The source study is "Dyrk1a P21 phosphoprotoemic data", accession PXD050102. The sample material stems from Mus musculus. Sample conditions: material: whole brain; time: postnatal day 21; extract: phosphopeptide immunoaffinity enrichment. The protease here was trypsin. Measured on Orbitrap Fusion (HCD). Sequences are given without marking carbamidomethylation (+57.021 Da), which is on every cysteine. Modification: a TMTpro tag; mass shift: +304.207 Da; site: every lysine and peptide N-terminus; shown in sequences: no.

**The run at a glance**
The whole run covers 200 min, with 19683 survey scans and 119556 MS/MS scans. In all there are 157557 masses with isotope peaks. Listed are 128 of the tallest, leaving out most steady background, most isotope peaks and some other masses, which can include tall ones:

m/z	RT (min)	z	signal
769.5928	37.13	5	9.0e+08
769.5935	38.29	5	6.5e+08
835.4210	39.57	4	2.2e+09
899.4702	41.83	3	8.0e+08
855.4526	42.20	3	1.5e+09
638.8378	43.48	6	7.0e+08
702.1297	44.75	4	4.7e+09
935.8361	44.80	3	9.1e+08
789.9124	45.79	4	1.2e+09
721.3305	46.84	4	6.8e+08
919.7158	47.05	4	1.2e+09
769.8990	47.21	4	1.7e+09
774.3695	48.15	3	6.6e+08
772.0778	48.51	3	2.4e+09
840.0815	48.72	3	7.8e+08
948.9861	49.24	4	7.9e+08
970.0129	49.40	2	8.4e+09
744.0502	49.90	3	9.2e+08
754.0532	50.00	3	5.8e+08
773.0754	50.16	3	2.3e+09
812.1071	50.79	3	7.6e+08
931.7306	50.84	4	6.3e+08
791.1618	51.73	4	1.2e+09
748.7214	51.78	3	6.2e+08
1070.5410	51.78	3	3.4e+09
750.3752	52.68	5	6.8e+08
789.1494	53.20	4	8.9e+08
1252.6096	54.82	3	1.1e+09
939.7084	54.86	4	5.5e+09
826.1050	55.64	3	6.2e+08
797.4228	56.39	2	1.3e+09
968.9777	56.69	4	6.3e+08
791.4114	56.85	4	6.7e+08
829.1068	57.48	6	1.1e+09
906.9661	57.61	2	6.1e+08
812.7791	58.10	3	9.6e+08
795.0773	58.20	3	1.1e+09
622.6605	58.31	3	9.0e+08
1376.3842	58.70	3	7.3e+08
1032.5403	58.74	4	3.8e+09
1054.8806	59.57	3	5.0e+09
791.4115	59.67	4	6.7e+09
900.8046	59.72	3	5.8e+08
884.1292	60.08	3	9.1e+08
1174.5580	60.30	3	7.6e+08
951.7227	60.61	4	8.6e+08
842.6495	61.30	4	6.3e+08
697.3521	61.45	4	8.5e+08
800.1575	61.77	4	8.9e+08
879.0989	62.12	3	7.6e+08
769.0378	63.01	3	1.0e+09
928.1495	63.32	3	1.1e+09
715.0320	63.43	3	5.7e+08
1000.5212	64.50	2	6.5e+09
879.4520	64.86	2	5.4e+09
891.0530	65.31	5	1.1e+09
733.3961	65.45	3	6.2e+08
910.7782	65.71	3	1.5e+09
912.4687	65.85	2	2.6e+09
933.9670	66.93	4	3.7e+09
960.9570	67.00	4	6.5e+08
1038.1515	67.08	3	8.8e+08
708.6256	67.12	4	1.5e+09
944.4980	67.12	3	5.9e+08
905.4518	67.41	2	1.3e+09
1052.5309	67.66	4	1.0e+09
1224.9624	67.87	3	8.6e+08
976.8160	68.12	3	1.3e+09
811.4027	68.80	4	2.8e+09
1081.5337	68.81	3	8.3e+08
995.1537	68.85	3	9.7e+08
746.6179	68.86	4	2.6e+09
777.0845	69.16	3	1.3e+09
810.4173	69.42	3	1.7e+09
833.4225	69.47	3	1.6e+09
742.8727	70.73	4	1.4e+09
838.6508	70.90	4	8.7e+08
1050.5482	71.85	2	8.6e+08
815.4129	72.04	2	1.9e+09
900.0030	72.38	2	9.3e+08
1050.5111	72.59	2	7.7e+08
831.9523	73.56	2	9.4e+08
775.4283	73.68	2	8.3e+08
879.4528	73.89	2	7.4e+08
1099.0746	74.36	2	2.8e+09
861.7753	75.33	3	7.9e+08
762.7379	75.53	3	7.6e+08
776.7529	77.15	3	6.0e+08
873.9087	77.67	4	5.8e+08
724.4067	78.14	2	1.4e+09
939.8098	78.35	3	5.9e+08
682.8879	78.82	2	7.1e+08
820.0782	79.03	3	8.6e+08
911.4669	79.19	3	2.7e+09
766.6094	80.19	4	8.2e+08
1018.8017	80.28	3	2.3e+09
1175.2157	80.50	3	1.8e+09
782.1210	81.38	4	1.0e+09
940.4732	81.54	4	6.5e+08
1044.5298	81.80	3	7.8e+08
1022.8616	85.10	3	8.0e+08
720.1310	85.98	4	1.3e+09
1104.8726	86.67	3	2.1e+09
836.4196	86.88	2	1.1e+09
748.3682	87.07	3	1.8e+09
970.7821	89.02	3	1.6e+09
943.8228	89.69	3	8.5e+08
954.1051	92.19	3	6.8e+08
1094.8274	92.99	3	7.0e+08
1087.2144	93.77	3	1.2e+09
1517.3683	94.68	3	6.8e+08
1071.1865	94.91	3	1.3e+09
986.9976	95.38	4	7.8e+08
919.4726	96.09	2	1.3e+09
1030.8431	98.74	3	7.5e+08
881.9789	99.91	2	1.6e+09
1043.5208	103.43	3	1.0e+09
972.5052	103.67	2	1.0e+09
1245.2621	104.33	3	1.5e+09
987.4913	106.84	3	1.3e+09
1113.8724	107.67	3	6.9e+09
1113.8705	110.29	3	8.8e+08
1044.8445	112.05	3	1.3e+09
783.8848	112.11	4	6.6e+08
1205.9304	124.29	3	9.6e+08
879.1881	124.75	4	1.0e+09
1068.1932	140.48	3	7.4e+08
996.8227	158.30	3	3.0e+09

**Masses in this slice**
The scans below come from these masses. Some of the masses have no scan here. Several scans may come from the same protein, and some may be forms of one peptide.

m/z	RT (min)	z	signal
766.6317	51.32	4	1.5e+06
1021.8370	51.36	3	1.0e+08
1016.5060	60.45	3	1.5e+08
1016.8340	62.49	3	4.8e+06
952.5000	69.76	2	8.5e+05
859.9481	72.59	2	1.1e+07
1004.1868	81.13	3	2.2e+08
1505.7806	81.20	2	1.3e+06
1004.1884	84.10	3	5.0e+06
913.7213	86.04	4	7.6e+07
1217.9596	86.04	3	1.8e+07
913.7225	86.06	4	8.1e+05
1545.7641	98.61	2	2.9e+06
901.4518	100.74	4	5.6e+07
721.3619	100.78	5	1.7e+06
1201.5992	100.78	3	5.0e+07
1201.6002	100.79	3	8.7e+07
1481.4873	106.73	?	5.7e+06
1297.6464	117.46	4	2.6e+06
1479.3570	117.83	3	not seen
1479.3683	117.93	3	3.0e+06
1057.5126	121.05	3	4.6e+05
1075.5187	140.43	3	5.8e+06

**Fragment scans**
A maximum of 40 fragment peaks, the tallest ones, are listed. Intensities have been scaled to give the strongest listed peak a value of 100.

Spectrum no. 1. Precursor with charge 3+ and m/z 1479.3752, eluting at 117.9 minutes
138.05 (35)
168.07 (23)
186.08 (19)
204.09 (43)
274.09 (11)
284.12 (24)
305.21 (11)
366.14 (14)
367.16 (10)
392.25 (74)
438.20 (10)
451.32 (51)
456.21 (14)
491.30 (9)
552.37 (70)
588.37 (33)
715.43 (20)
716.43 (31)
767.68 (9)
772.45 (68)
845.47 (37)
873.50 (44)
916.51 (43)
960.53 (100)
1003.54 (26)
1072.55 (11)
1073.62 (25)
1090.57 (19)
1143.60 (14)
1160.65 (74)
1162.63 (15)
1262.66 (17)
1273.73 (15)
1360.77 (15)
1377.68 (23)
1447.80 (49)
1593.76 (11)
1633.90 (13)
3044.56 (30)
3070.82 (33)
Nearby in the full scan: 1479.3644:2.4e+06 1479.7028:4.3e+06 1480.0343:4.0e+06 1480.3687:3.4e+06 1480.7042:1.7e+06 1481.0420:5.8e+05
Matched peaks: [(284.12, "int(DPA)"), (305.21, "cleaved tag"), (392.25, "b1"), (451.32, "y1"), (456.21, "int(PADTA)"), (552.37, "y2"), (588.37, "b3"), (715.43, "y3"), (716.43, "b4"), (772.45, "y4"), (845.47, "b5"), (873.50, "y5"), (916.51, "b6"), (960.53, "y6"), (1003.54, "b7"), (1072.55, "b8-18"), (1073.62, "y7"), (1090.57, "b8"), (1143.60, "b9-18"), (1160.65, "y8"), (1262.66, "b10"), (1273.73, "y9"), (1360.77, "y10"), (1377.68, "b11"), (1447.80, "y11"), (1593.76, "b13"), (1633.90, "y13")]
Putative peptide: SPVQEASSATDTDTNS[Phospho]QEDPADTASVSSLSLSTGYTK
Certainty: tentative
Next best: SPVQEASSATDTDT[Phospho]NSQEDPADTASVSSLSLSTGYTK, doubtful; SPVQEASSATDTDTNSQEDPADT[Phospho]ASVSSLSLSTGYTK, doubtful
Localization is not certain.

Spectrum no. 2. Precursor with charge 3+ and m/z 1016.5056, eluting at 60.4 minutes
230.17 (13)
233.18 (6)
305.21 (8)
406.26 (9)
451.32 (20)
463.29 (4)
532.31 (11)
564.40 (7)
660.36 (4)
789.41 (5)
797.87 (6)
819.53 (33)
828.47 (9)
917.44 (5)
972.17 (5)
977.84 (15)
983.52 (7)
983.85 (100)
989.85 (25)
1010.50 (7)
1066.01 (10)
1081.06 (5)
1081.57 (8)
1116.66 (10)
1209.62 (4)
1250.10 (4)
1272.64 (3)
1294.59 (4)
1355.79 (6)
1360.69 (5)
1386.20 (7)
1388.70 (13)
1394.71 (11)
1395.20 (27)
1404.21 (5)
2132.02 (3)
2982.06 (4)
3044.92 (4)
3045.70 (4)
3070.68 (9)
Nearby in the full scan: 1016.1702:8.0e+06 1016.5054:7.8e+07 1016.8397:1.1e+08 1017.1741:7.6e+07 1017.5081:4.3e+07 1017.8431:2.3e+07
Matched peaks: [(305.21, "cleaved tag"), (406.26, "b1"), (451.32, "y1"), (463.29, "b2"), (532.31, "b3-98"), (564.40, "y2"), (660.36, "b4-98"), (789.41, "b5-98"), (797.87, "b13-98^2+"), (819.53, "y5"), (828.47, "y14^2+"), (917.44, "b16-98^2+"), (983.85, "precursor-98^3+"), (1010.50, "precursor-18^3+"), (1066.01, "b19-98^2+"), (1081.06, "y19^2+"), (1081.57, "y19^2+ 13C"), (1116.66, "y8"), (1209.62, "y21^2+"), (1250.10, "b23-98^2+"), (1272.64, "y23-98^2+"), (1294.59, "b10-98"), (1355.79, "y11")]
Putative peptide: TGS[Phospho]QEGTSMEGSRPAAPAEPGTLK
Certainty: fairly confident

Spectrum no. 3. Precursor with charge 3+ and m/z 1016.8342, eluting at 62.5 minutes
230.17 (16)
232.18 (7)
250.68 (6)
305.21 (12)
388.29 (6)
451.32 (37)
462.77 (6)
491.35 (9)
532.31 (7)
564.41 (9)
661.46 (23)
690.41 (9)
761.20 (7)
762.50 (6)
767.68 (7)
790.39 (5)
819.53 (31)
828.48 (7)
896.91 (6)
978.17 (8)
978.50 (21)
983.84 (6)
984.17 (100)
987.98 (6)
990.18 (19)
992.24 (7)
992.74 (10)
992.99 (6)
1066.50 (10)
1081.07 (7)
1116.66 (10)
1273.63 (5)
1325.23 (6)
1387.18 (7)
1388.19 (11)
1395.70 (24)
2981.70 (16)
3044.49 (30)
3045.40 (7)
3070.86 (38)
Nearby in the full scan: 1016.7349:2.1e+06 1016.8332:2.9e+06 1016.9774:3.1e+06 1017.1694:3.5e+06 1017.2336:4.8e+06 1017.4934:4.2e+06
Relative to scan 2, this peptide measures about 0.99 Da heavier. Shared peaks include scan 2's y1, y2, y5, y8, y14^2+ and y19^2+.
Matched peaks: [(305.21, "cleaved tag"), (451.32, "y1"), (532.31, "b3-98"), (564.41, "y2"), (790.39, "b5-98"), (819.53, "y5"), (828.48, "y14^2+"), (984.17, "precursor-98^3+"), (1066.50, "b19-98^2+"), (1081.07, "y19^2+"), (1116.66, "y8")]
Putative peptide: TGS[Phospho]Q[Deamidated]EGTSMEGSRPAAPAEPGTLK
Certainty: fairly confident

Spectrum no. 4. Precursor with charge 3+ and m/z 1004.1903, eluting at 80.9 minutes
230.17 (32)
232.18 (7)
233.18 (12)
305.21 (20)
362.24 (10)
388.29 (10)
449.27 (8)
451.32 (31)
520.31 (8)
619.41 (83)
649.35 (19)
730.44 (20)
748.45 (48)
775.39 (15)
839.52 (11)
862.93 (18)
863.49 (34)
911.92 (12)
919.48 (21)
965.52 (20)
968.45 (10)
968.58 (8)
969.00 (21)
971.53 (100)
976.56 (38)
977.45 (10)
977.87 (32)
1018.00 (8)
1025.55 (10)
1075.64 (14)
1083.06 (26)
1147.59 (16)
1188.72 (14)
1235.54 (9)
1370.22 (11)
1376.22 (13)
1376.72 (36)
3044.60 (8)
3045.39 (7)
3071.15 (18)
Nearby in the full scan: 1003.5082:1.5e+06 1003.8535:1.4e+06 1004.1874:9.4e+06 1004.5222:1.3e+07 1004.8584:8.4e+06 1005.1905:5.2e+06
Matched peaks: [(305.21, "cleaved tag"), (362.24, "b1"), (449.27, "b2"), (451.32, "y1"), (520.31, "b3"), (619.41, "y3"), (649.35, "b4"), (730.44, "y4-18"), (748.45, "y4"), (775.39, "b6-98"), (839.52, "y10^2+"), (862.93, "b12-98^2+"), (863.49, "y5"), (911.92, "b12^2+"), (919.48, "b13-98^2+"), (971.53, "precursor-98^3+"), (976.56, "y6"), (977.45, "b8-98"), (1018.00, "b14^2+"), (1025.55, "b15-98^2+"), (1075.64, "y7"), (1083.06, "b16-98^2+"), (1147.59, "b17-98^2+"), (1188.72, "y8"), (1235.54, "b10-98")]
Putative peptide: GSAEGS[Phospho]SDEEGKLVIDEPAK
Certainty: leaning
Next best: GSAEGSS[Phospho]DEEGKLVIDEPAK, doubtful
Localization is not certain.

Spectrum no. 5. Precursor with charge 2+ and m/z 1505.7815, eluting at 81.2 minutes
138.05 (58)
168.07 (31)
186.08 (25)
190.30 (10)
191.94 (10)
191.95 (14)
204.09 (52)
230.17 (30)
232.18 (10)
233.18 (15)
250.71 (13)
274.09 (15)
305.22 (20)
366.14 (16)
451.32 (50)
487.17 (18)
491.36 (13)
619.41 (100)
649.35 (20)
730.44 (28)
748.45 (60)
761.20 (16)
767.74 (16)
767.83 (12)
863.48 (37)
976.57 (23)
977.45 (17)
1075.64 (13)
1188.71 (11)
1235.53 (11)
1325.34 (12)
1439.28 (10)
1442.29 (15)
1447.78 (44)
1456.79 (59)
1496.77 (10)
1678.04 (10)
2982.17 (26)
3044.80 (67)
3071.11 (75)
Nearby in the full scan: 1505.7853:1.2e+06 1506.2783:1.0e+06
Matched peaks: [(305.22, "cleaved tag"), (451.32, "y1"), (619.41, "y3"), (649.35, "b4"), (730.44, "y4-18"), (748.45, "y4"), (863.48, "y5"), (976.57, "y6"), (977.45, "b8-98"), (1075.64, "y7"), (1188.71, "y8"), (1235.53, "b10-98"), (1456.79, "precursor-98^2+"), (1496.77, "precursor-18^2+"), (1678.04, "y10")]
Putative peptide: GSAEGS[Phospho]SDEEGKLVIDEPAK
Certainty: tentative
Next best: GSAEGSS[Phospho]DEEGKLVIDEPAK, tentative
Localization is not certain.

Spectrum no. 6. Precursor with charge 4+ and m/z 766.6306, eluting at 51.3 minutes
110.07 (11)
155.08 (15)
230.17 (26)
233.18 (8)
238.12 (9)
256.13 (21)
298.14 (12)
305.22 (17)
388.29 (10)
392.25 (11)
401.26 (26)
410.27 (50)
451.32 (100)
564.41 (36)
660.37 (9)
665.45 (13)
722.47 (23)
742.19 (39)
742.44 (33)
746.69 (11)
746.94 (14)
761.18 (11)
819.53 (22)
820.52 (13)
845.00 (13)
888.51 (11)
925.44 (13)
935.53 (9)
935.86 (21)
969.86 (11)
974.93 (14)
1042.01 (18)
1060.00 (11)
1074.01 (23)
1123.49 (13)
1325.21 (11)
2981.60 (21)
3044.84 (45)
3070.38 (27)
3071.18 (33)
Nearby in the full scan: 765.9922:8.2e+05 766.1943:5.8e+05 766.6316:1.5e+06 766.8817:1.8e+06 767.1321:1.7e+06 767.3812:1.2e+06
Matched peaks: [(238.12, "int(PGT-18)"), (256.13, "int(PGT)"), (298.14, "int(PAE)"), (305.22, "cleaved tag"), (401.26, "y5-18^2+"), (410.27, "y5^2+"), (451.32, "y1"), (564.41, "y2"), (660.37, "b4-98"), (665.45, "y3"), (722.47, "y4"), (819.53, "y5"), (925.44, "b16-98^2+"), (1074.01, "b19-98^2+")]
Putative peptide: TGS[Phospho]QEGTSM[Oxidation]EGSRPAAPAEPGTLK
Certainty: doubtful
Next best: T[Phospho]GSQEGTSM[Oxidation]EGSRPAAPAEPGTLK, doubtful; TGSQEGTS[Phospho]M[Oxidation]EGSRPAAPAEPGTLK, doubtful; TGSQEGT[Phospho]SM[Oxidation]EGSRPAAPAEPGTLK, doubtful
Localization is not certain.

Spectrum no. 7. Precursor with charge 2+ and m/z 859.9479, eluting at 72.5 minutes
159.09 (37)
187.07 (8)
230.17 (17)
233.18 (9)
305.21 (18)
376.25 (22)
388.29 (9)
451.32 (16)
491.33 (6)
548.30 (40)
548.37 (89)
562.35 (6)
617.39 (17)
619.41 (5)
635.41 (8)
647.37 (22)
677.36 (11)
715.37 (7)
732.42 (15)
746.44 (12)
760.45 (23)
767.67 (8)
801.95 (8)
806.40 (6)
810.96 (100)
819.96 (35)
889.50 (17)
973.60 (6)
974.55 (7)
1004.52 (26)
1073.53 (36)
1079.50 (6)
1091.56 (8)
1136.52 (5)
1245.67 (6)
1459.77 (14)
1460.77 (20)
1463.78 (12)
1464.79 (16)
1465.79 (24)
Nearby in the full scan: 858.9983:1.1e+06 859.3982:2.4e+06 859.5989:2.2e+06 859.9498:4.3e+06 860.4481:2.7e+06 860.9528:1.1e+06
Matched peaks: [(305.21, "cleaved tag"), (376.25, "b1"), (451.32, "y1"), (548.30, "b3"), (548.37, "y2"), (617.39, "y3-98"), (647.37, "b4"), (715.37, "y3"), (732.42, "y4-98"), (760.45, "b5"), (810.96, "precursor-98^2+"), (889.50, "b6"), (974.55, "y6-98"), (1004.52, "b7"), (1073.53, "b8-98"), (1245.67, "y9-98")]
Putative peptide: AGDVLEDS[Phospho]PK
Certainty: confident

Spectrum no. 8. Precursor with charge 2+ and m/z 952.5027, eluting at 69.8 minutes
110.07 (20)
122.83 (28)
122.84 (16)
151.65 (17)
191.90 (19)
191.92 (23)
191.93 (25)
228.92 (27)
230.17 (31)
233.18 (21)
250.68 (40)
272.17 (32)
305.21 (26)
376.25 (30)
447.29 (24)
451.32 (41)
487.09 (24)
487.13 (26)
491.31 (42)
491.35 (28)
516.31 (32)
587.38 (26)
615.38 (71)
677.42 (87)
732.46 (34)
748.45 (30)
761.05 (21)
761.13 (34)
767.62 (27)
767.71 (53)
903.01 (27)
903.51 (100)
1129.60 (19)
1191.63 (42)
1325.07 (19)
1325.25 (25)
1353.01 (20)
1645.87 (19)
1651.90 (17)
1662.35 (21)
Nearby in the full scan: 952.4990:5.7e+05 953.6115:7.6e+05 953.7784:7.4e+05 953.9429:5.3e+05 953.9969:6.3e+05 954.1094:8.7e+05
Matched peaks: [(305.21, "cleaved tag"), (376.25, "b1"), (447.29, "b2"), (451.32, "y1"), (516.31, "b3-98"), (615.38, "b4-98"), (677.42, "y3"), (748.45, "y4"), (903.51, "precursor-98^2+"), (1129.60, "b9-98"), (1191.63, "y8")]
Putative peptide: AAS[Phospho]VPCSVAPEK
Certainty: fairly confident

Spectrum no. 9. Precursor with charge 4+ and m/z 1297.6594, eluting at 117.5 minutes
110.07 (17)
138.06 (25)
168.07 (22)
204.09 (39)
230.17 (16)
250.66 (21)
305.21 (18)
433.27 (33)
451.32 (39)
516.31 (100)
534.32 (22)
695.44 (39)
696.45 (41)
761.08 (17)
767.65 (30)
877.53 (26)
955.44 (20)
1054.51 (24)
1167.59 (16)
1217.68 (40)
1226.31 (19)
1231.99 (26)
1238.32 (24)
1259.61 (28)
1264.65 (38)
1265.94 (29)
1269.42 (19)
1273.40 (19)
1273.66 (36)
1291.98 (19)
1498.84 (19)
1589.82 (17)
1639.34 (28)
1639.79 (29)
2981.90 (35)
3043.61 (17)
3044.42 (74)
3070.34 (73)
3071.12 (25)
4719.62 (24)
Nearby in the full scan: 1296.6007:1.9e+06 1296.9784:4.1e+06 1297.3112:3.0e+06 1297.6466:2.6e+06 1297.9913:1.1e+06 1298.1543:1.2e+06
Matched peaks: [(110.07, "H immonium"), (305.21, "cleaved tag"), (433.27, "b2"), (451.32, "y1"), (877.53, "y5"), (955.44, "b6"), (1054.51, "b7"), (1167.59, "b8"), (1217.68, "y8"), (1498.84, "y11"), (1639.79, "b12")]
Putative peptide: AGDDYEVLELDDVPKENTS[Phospho]GSSSLDQVHPALPNEPTVEK
Certainty: doubtful
Next best: AGDDYEVLELDDVPKENTSGS[Phospho]SSLDQVHPALPNEPTVEK, doubtful; AGDDYEVLELDDVPKENTSGSSS[Phospho]LDQVHPALPNEPTVEK, doubtful; AGDDYEVLELDDVPKENTSGSS[Phospho]SLDQVHPALPNEPTVEK, doubtful
Localization is not certain.

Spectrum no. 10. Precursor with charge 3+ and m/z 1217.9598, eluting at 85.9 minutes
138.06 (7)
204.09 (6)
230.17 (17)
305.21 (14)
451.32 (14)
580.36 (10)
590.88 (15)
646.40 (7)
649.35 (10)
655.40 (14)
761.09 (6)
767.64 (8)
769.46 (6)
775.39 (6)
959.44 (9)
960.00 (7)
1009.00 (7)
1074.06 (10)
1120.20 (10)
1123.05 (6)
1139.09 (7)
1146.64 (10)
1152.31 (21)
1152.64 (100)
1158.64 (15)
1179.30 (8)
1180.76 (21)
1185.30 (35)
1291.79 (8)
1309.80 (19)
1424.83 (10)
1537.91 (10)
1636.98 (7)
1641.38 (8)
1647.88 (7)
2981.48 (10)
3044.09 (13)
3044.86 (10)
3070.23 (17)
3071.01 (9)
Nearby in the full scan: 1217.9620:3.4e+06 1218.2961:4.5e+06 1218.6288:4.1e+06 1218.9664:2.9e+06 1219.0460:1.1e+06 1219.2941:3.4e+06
Matched peaks: [(305.21, "cleaved tag"), (451.32, "y1"), (580.36, "y2"), (590.88, "y5^2+"), (646.40, "y6-18^2+"), (649.35, "b4"), (655.40, "y6^2+"), (769.46, "y8^2+"), (775.39, "b6-98"), (1009.00, "b14-98^2+"), (1120.20, "y12^2+"), (1123.05, "b16-98^2+"), (1180.76, "y5"), (1185.30, "precursor-98^3+"), (1291.79, "y6-18"), (1309.80, "y6"), (1424.83, "y7"), (1537.91, "y8"), (1636.98, "y9")]
Putative peptide: GSAEGS[Phospho]S[Phospho]DEEGKLVIDEPAKEK
Certainty: fairly confident

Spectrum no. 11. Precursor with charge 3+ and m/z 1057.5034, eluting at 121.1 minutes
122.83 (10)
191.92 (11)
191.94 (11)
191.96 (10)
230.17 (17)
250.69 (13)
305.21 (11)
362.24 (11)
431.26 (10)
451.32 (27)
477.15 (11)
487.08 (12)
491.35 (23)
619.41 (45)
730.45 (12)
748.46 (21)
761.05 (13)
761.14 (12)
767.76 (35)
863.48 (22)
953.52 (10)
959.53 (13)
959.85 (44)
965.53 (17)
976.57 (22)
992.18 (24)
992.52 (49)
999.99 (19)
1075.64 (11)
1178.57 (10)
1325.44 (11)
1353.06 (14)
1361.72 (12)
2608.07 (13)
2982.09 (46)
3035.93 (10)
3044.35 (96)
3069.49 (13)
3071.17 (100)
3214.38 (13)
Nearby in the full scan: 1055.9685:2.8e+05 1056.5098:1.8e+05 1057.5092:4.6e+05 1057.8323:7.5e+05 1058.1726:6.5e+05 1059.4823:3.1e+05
Matched peaks: [(305.21, "cleaved tag"), (362.24, "b1"), (431.26, "b2-98"), (451.32, "y1"), (619.41, "y3"), (730.45, "y4-18"), (748.46, "y4"), (863.48, "y5"), (959.53, "y6-17"), (976.57, "y6"), (1075.64, "y7")]
Putative peptide: GS[Phospho]AEGS[Phospho]S[Phospho]DEEGKLVIDEPAK
Certainty: leaning

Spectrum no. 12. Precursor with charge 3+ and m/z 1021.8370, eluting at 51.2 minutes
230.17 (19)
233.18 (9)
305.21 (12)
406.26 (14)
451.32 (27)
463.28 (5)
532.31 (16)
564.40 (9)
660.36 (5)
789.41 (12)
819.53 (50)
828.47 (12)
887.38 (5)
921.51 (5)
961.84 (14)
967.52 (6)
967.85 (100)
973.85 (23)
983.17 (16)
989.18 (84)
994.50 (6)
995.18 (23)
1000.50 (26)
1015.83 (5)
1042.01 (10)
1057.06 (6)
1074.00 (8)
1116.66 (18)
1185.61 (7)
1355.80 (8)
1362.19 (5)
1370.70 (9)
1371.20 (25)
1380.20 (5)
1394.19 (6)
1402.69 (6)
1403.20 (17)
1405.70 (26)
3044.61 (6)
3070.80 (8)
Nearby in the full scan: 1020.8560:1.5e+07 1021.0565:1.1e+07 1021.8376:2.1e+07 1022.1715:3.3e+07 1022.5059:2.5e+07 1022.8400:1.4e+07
Against scan 2, the neutral mass is about 15.99 Da heavier. The peaks in common include that scan's b1, b2, y1, y2, y5, y8 and y14^2+.
Matched peaks: [(305.21, "cleaved tag"), (406.26, "b1"), (451.32, "y1"), (463.28, "b2"), (532.31, "b3-98"), (564.40, "y2"), (660.36, "b4-98"), (789.41, "b5-98"), (819.53, "y5"), (828.47, "y14^2+"), (887.38, "b5"), (989.18, "precursor-98^3+"), (1000.50, "precursor-64^3+"), (1015.83, "precursor-18^3+"), (1074.00, "b19-98^2+"), (1116.66, "y8")]
Putative peptide: TGS[Phospho]QEGTSM[Oxidation]EGSRPAAPAEPGTLK
Certainty: fairly confident

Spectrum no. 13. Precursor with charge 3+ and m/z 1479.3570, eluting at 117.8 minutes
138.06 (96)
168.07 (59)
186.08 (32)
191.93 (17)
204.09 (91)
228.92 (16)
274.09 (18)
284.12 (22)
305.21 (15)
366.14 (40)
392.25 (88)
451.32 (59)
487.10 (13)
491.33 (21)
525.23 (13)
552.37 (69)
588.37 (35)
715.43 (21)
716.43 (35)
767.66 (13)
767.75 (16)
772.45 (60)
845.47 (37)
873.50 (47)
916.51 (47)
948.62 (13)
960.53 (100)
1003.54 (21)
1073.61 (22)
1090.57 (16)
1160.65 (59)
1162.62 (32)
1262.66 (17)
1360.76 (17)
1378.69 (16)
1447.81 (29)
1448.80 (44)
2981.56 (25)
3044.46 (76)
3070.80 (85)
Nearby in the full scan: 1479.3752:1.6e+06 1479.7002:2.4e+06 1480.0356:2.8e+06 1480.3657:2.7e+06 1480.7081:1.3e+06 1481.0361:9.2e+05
Matched peaks: [(284.12, "int(DPA)"), (305.21, "cleaved tag"), (392.25, "b1"), (451.32, "y1"), (552.37, "y2"), (588.37, "b3"), (715.43, "y3"), (716.43, "b4"), (772.45, "y4"), (845.47, "b5"), (873.50, "y5"), (916.51, "b6"), (960.53, "y6"), (1003.54, "b7"), (1073.61, "y7"), (1090.57, "b8"), (1160.65, "y8"), (1262.66, "b10"), (1360.76, "y10")]
Putative peptide: SPVQEASSATDTDTNS[Phospho]QEDPADTASVSSLSLSTGYTK
Certainty: doubtful
Next best: SPVQEASSATDTDTNSQEDPADTAS[Phospho]VSSLSLSTGYTK, doubtful; SPVQEASSATDT[Phospho]DTNSQEDPADTASVSSLSLSTGYTK, doubtful; SPVQEASSATDTDT[Phospho]NSQEDPADTASVSSLSLSTGYTK, doubtful
Localization is not certain.

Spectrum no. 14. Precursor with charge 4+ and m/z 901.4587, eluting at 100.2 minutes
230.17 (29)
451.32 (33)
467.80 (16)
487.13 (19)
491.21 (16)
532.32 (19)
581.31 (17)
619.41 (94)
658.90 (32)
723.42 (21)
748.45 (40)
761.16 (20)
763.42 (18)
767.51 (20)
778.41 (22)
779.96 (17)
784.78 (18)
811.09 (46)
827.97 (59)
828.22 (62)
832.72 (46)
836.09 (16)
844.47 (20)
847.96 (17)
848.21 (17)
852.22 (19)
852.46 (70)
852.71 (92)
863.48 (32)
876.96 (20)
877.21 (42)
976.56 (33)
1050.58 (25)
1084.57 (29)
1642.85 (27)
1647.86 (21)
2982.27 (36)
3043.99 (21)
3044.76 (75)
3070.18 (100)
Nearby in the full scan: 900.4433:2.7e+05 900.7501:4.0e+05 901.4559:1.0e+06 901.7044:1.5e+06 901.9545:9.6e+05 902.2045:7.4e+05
Matched peaks: [(451.32, "y1"), (467.80, "b4-98^2+"), (532.32, "b5-98^2+"), (581.31, "b5^2+"), (619.41, "y3"), (748.45, "y4"), (863.48, "y5"), (876.96, "precursor-98^4+"), (877.21, "precursor-98^4+ 13C"), (976.56, "y6")]
Putative peptide: KGS[Phospho]AEGS[Phospho]S[Phospho]DEEGKLVIDEPAK
Certainty: fairly confident

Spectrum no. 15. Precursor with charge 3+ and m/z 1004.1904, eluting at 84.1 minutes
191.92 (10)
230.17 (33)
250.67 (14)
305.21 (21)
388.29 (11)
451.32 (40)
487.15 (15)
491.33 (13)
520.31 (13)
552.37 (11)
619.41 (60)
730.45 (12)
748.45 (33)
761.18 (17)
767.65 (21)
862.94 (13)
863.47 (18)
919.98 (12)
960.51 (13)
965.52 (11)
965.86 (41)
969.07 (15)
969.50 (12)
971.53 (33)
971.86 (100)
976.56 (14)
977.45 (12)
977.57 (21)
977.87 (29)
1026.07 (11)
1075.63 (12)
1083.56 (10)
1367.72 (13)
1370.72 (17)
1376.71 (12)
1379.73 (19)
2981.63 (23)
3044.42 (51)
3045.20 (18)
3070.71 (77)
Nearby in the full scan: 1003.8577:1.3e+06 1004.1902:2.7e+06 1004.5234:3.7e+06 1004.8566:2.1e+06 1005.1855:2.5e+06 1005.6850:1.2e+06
Matched peaks: [(305.21, "cleaved tag"), (451.32, "y1"), (520.31, "b3"), (619.41, "y3"), (730.45, "y4-18"), (748.45, "y4"), (862.94, "b12-98^2+"), (863.47, "y5"), (971.53, "precursor-98^3+"), (971.86, "precursor-98^3+ 13C"), (976.56, "y6"), (977.45, "b8-98"), (1075.63, "y7")]
Putative peptide: GSAEGSS[Phospho]DEEGKLVIDEPAK
Certainty: tentative
Next best: GSAEGS[Phospho]SDEEGKLVIDEPAK, tentative
Localization is not certain.

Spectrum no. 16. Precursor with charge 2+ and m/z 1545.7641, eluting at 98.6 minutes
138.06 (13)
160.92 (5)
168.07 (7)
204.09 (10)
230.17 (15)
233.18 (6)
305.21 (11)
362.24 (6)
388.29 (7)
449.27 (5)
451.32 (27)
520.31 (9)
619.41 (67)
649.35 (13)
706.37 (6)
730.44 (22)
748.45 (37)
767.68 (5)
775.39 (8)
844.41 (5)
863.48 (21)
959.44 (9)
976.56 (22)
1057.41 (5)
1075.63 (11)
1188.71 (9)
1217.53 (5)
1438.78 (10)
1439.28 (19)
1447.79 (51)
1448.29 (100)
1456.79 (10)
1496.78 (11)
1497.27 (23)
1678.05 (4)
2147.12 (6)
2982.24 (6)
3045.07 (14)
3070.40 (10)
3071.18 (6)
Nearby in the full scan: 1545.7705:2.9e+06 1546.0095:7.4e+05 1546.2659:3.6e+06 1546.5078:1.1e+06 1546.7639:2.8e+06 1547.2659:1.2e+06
Relative to scan 14, this peptide measures about 512.29 Da lighter. The peaks in common include scan 14's y1, y3, y4, y5 and y6.
Matched peaks: [(305.21, "cleaved tag"), (362.24, "b1"), (449.27, "b2"), (451.32, "y1"), (520.31, "b3"), (619.41, "y3"), (649.35, "b4"), (706.37, "b5"), (730.44, "y4-18"), (748.45, "y4"), (775.39, "b6-98"), (863.48, "y5"), (976.56, "y6"), (1057.41, "b8-98"), (1075.63, "y7"), (1188.71, "y8"), (1496.78, "precursor-98^2+"), (1497.27, "precursor-98^2+ 13C"), (1678.05, "y10")]
Putative peptide: GSAEGS[Phospho]S[Phospho]DEEGKLVIDEPAK
Certainty: confident

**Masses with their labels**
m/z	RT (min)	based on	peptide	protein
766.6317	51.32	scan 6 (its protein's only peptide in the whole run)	TGS[Phospho]QEGTSM[Oxidation]EGSRPAAPAEPGTLK (only a guess)	Hid1, if the peptide is right (rests on one peptide)
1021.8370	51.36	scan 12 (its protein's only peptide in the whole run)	TGS[Phospho]QEGTSM[Oxidation]EGSRPAAPAEPGTLK	Hid1 (rests on one peptide)
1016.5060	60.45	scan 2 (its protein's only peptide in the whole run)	TGS[Phospho]QEGTSMEGSRPAAPAEPGTLK	Hid1 (rests on one peptide)
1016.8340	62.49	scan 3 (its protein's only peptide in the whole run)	TGS[Phospho]Q[Deamidated]EGTSMEGSRPAAPAEPGTLK	Hid1 (rests on one peptide)
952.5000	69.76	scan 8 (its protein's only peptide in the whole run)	AAS[Phospho]VPCSVAPEK	Fam117a (rests on one peptide)
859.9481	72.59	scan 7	AGDVLEDS[Phospho]PK	Hdgf
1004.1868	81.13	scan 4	GSAEGS[Phospho]SDEEGKLVIDEPAK (site uncertain)	Hdgf
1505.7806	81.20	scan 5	GSAEGS[Phospho]SDEEGKLVIDEPAK (site uncertain)	Hdgf
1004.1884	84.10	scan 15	GSAEGSS[Phospho]DEEGKLVIDEPAK (site uncertain)	Hdgf
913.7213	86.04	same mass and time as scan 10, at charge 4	GSAEGS[Phospho]S[Phospho]DEEGKLVIDEPAKEK	Hdgf
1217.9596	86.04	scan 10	GSAEGS[Phospho]S[Phospho]DEEGKLVIDEPAKEK	Hdgf
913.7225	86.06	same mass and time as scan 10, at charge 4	GSAEGS[Phospho]S[Phospho]DEEGKLVIDEPAKEK	Hdgf
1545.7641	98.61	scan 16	GSAEGS[Phospho]S[Phospho]DEEGKLVIDEPAK	Hdgf
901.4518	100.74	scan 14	KGS[Phospho]AEGS[Phospho]S[Phospho]DEEGKLVIDEPAK	Hdgf
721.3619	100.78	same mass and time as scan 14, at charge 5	KGS[Phospho]AEGS[Phospho]S[Phospho]DEEGKLVIDEPAK	Hdgf
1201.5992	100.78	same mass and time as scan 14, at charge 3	KGS[Phospho]AEGS[Phospho]S[Phospho]DEEGKLVIDEPAK	Hdgf
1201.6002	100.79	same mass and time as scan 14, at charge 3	KGS[Phospho]AEGS[Phospho]S[Phospho]DEEGKLVIDEPAK	Hdgf
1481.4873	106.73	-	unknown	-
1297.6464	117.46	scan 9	AGDDYEVLELDDVPKENTS[Phospho]GSSSLDQVHPALPNEPTVEK (only a guess)	Pja2, if the peptide is right
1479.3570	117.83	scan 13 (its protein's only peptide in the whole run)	SPVQEASSATDTDTNS[Phospho]QEDPADTASVSSLSLSTGYTK (only a guess)	Fam91a1, if the peptide is right (rests on one peptide)
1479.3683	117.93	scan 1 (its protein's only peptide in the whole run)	SPVQEASSATDTDTNS[Phospho]QEDPADTASVSSLSLSTGYTK (site uncertain)	Fam91a1 (rests on one peptide)
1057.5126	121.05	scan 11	GS[Phospho]AEGS[Phospho]S[Phospho]DEEGKLVIDEPAK (uncertain)	Hdgf, if the peptide is right
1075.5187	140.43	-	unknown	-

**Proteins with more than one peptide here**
- Scans 4, 5, 7, 10, 14, 15 and 16: 4 peptides of Hepatoma-derived growth factor (Hdgf, P51859). These scans cover residues 126-148 and 158-167 of its 237 residues. Scan 11 may belong here too.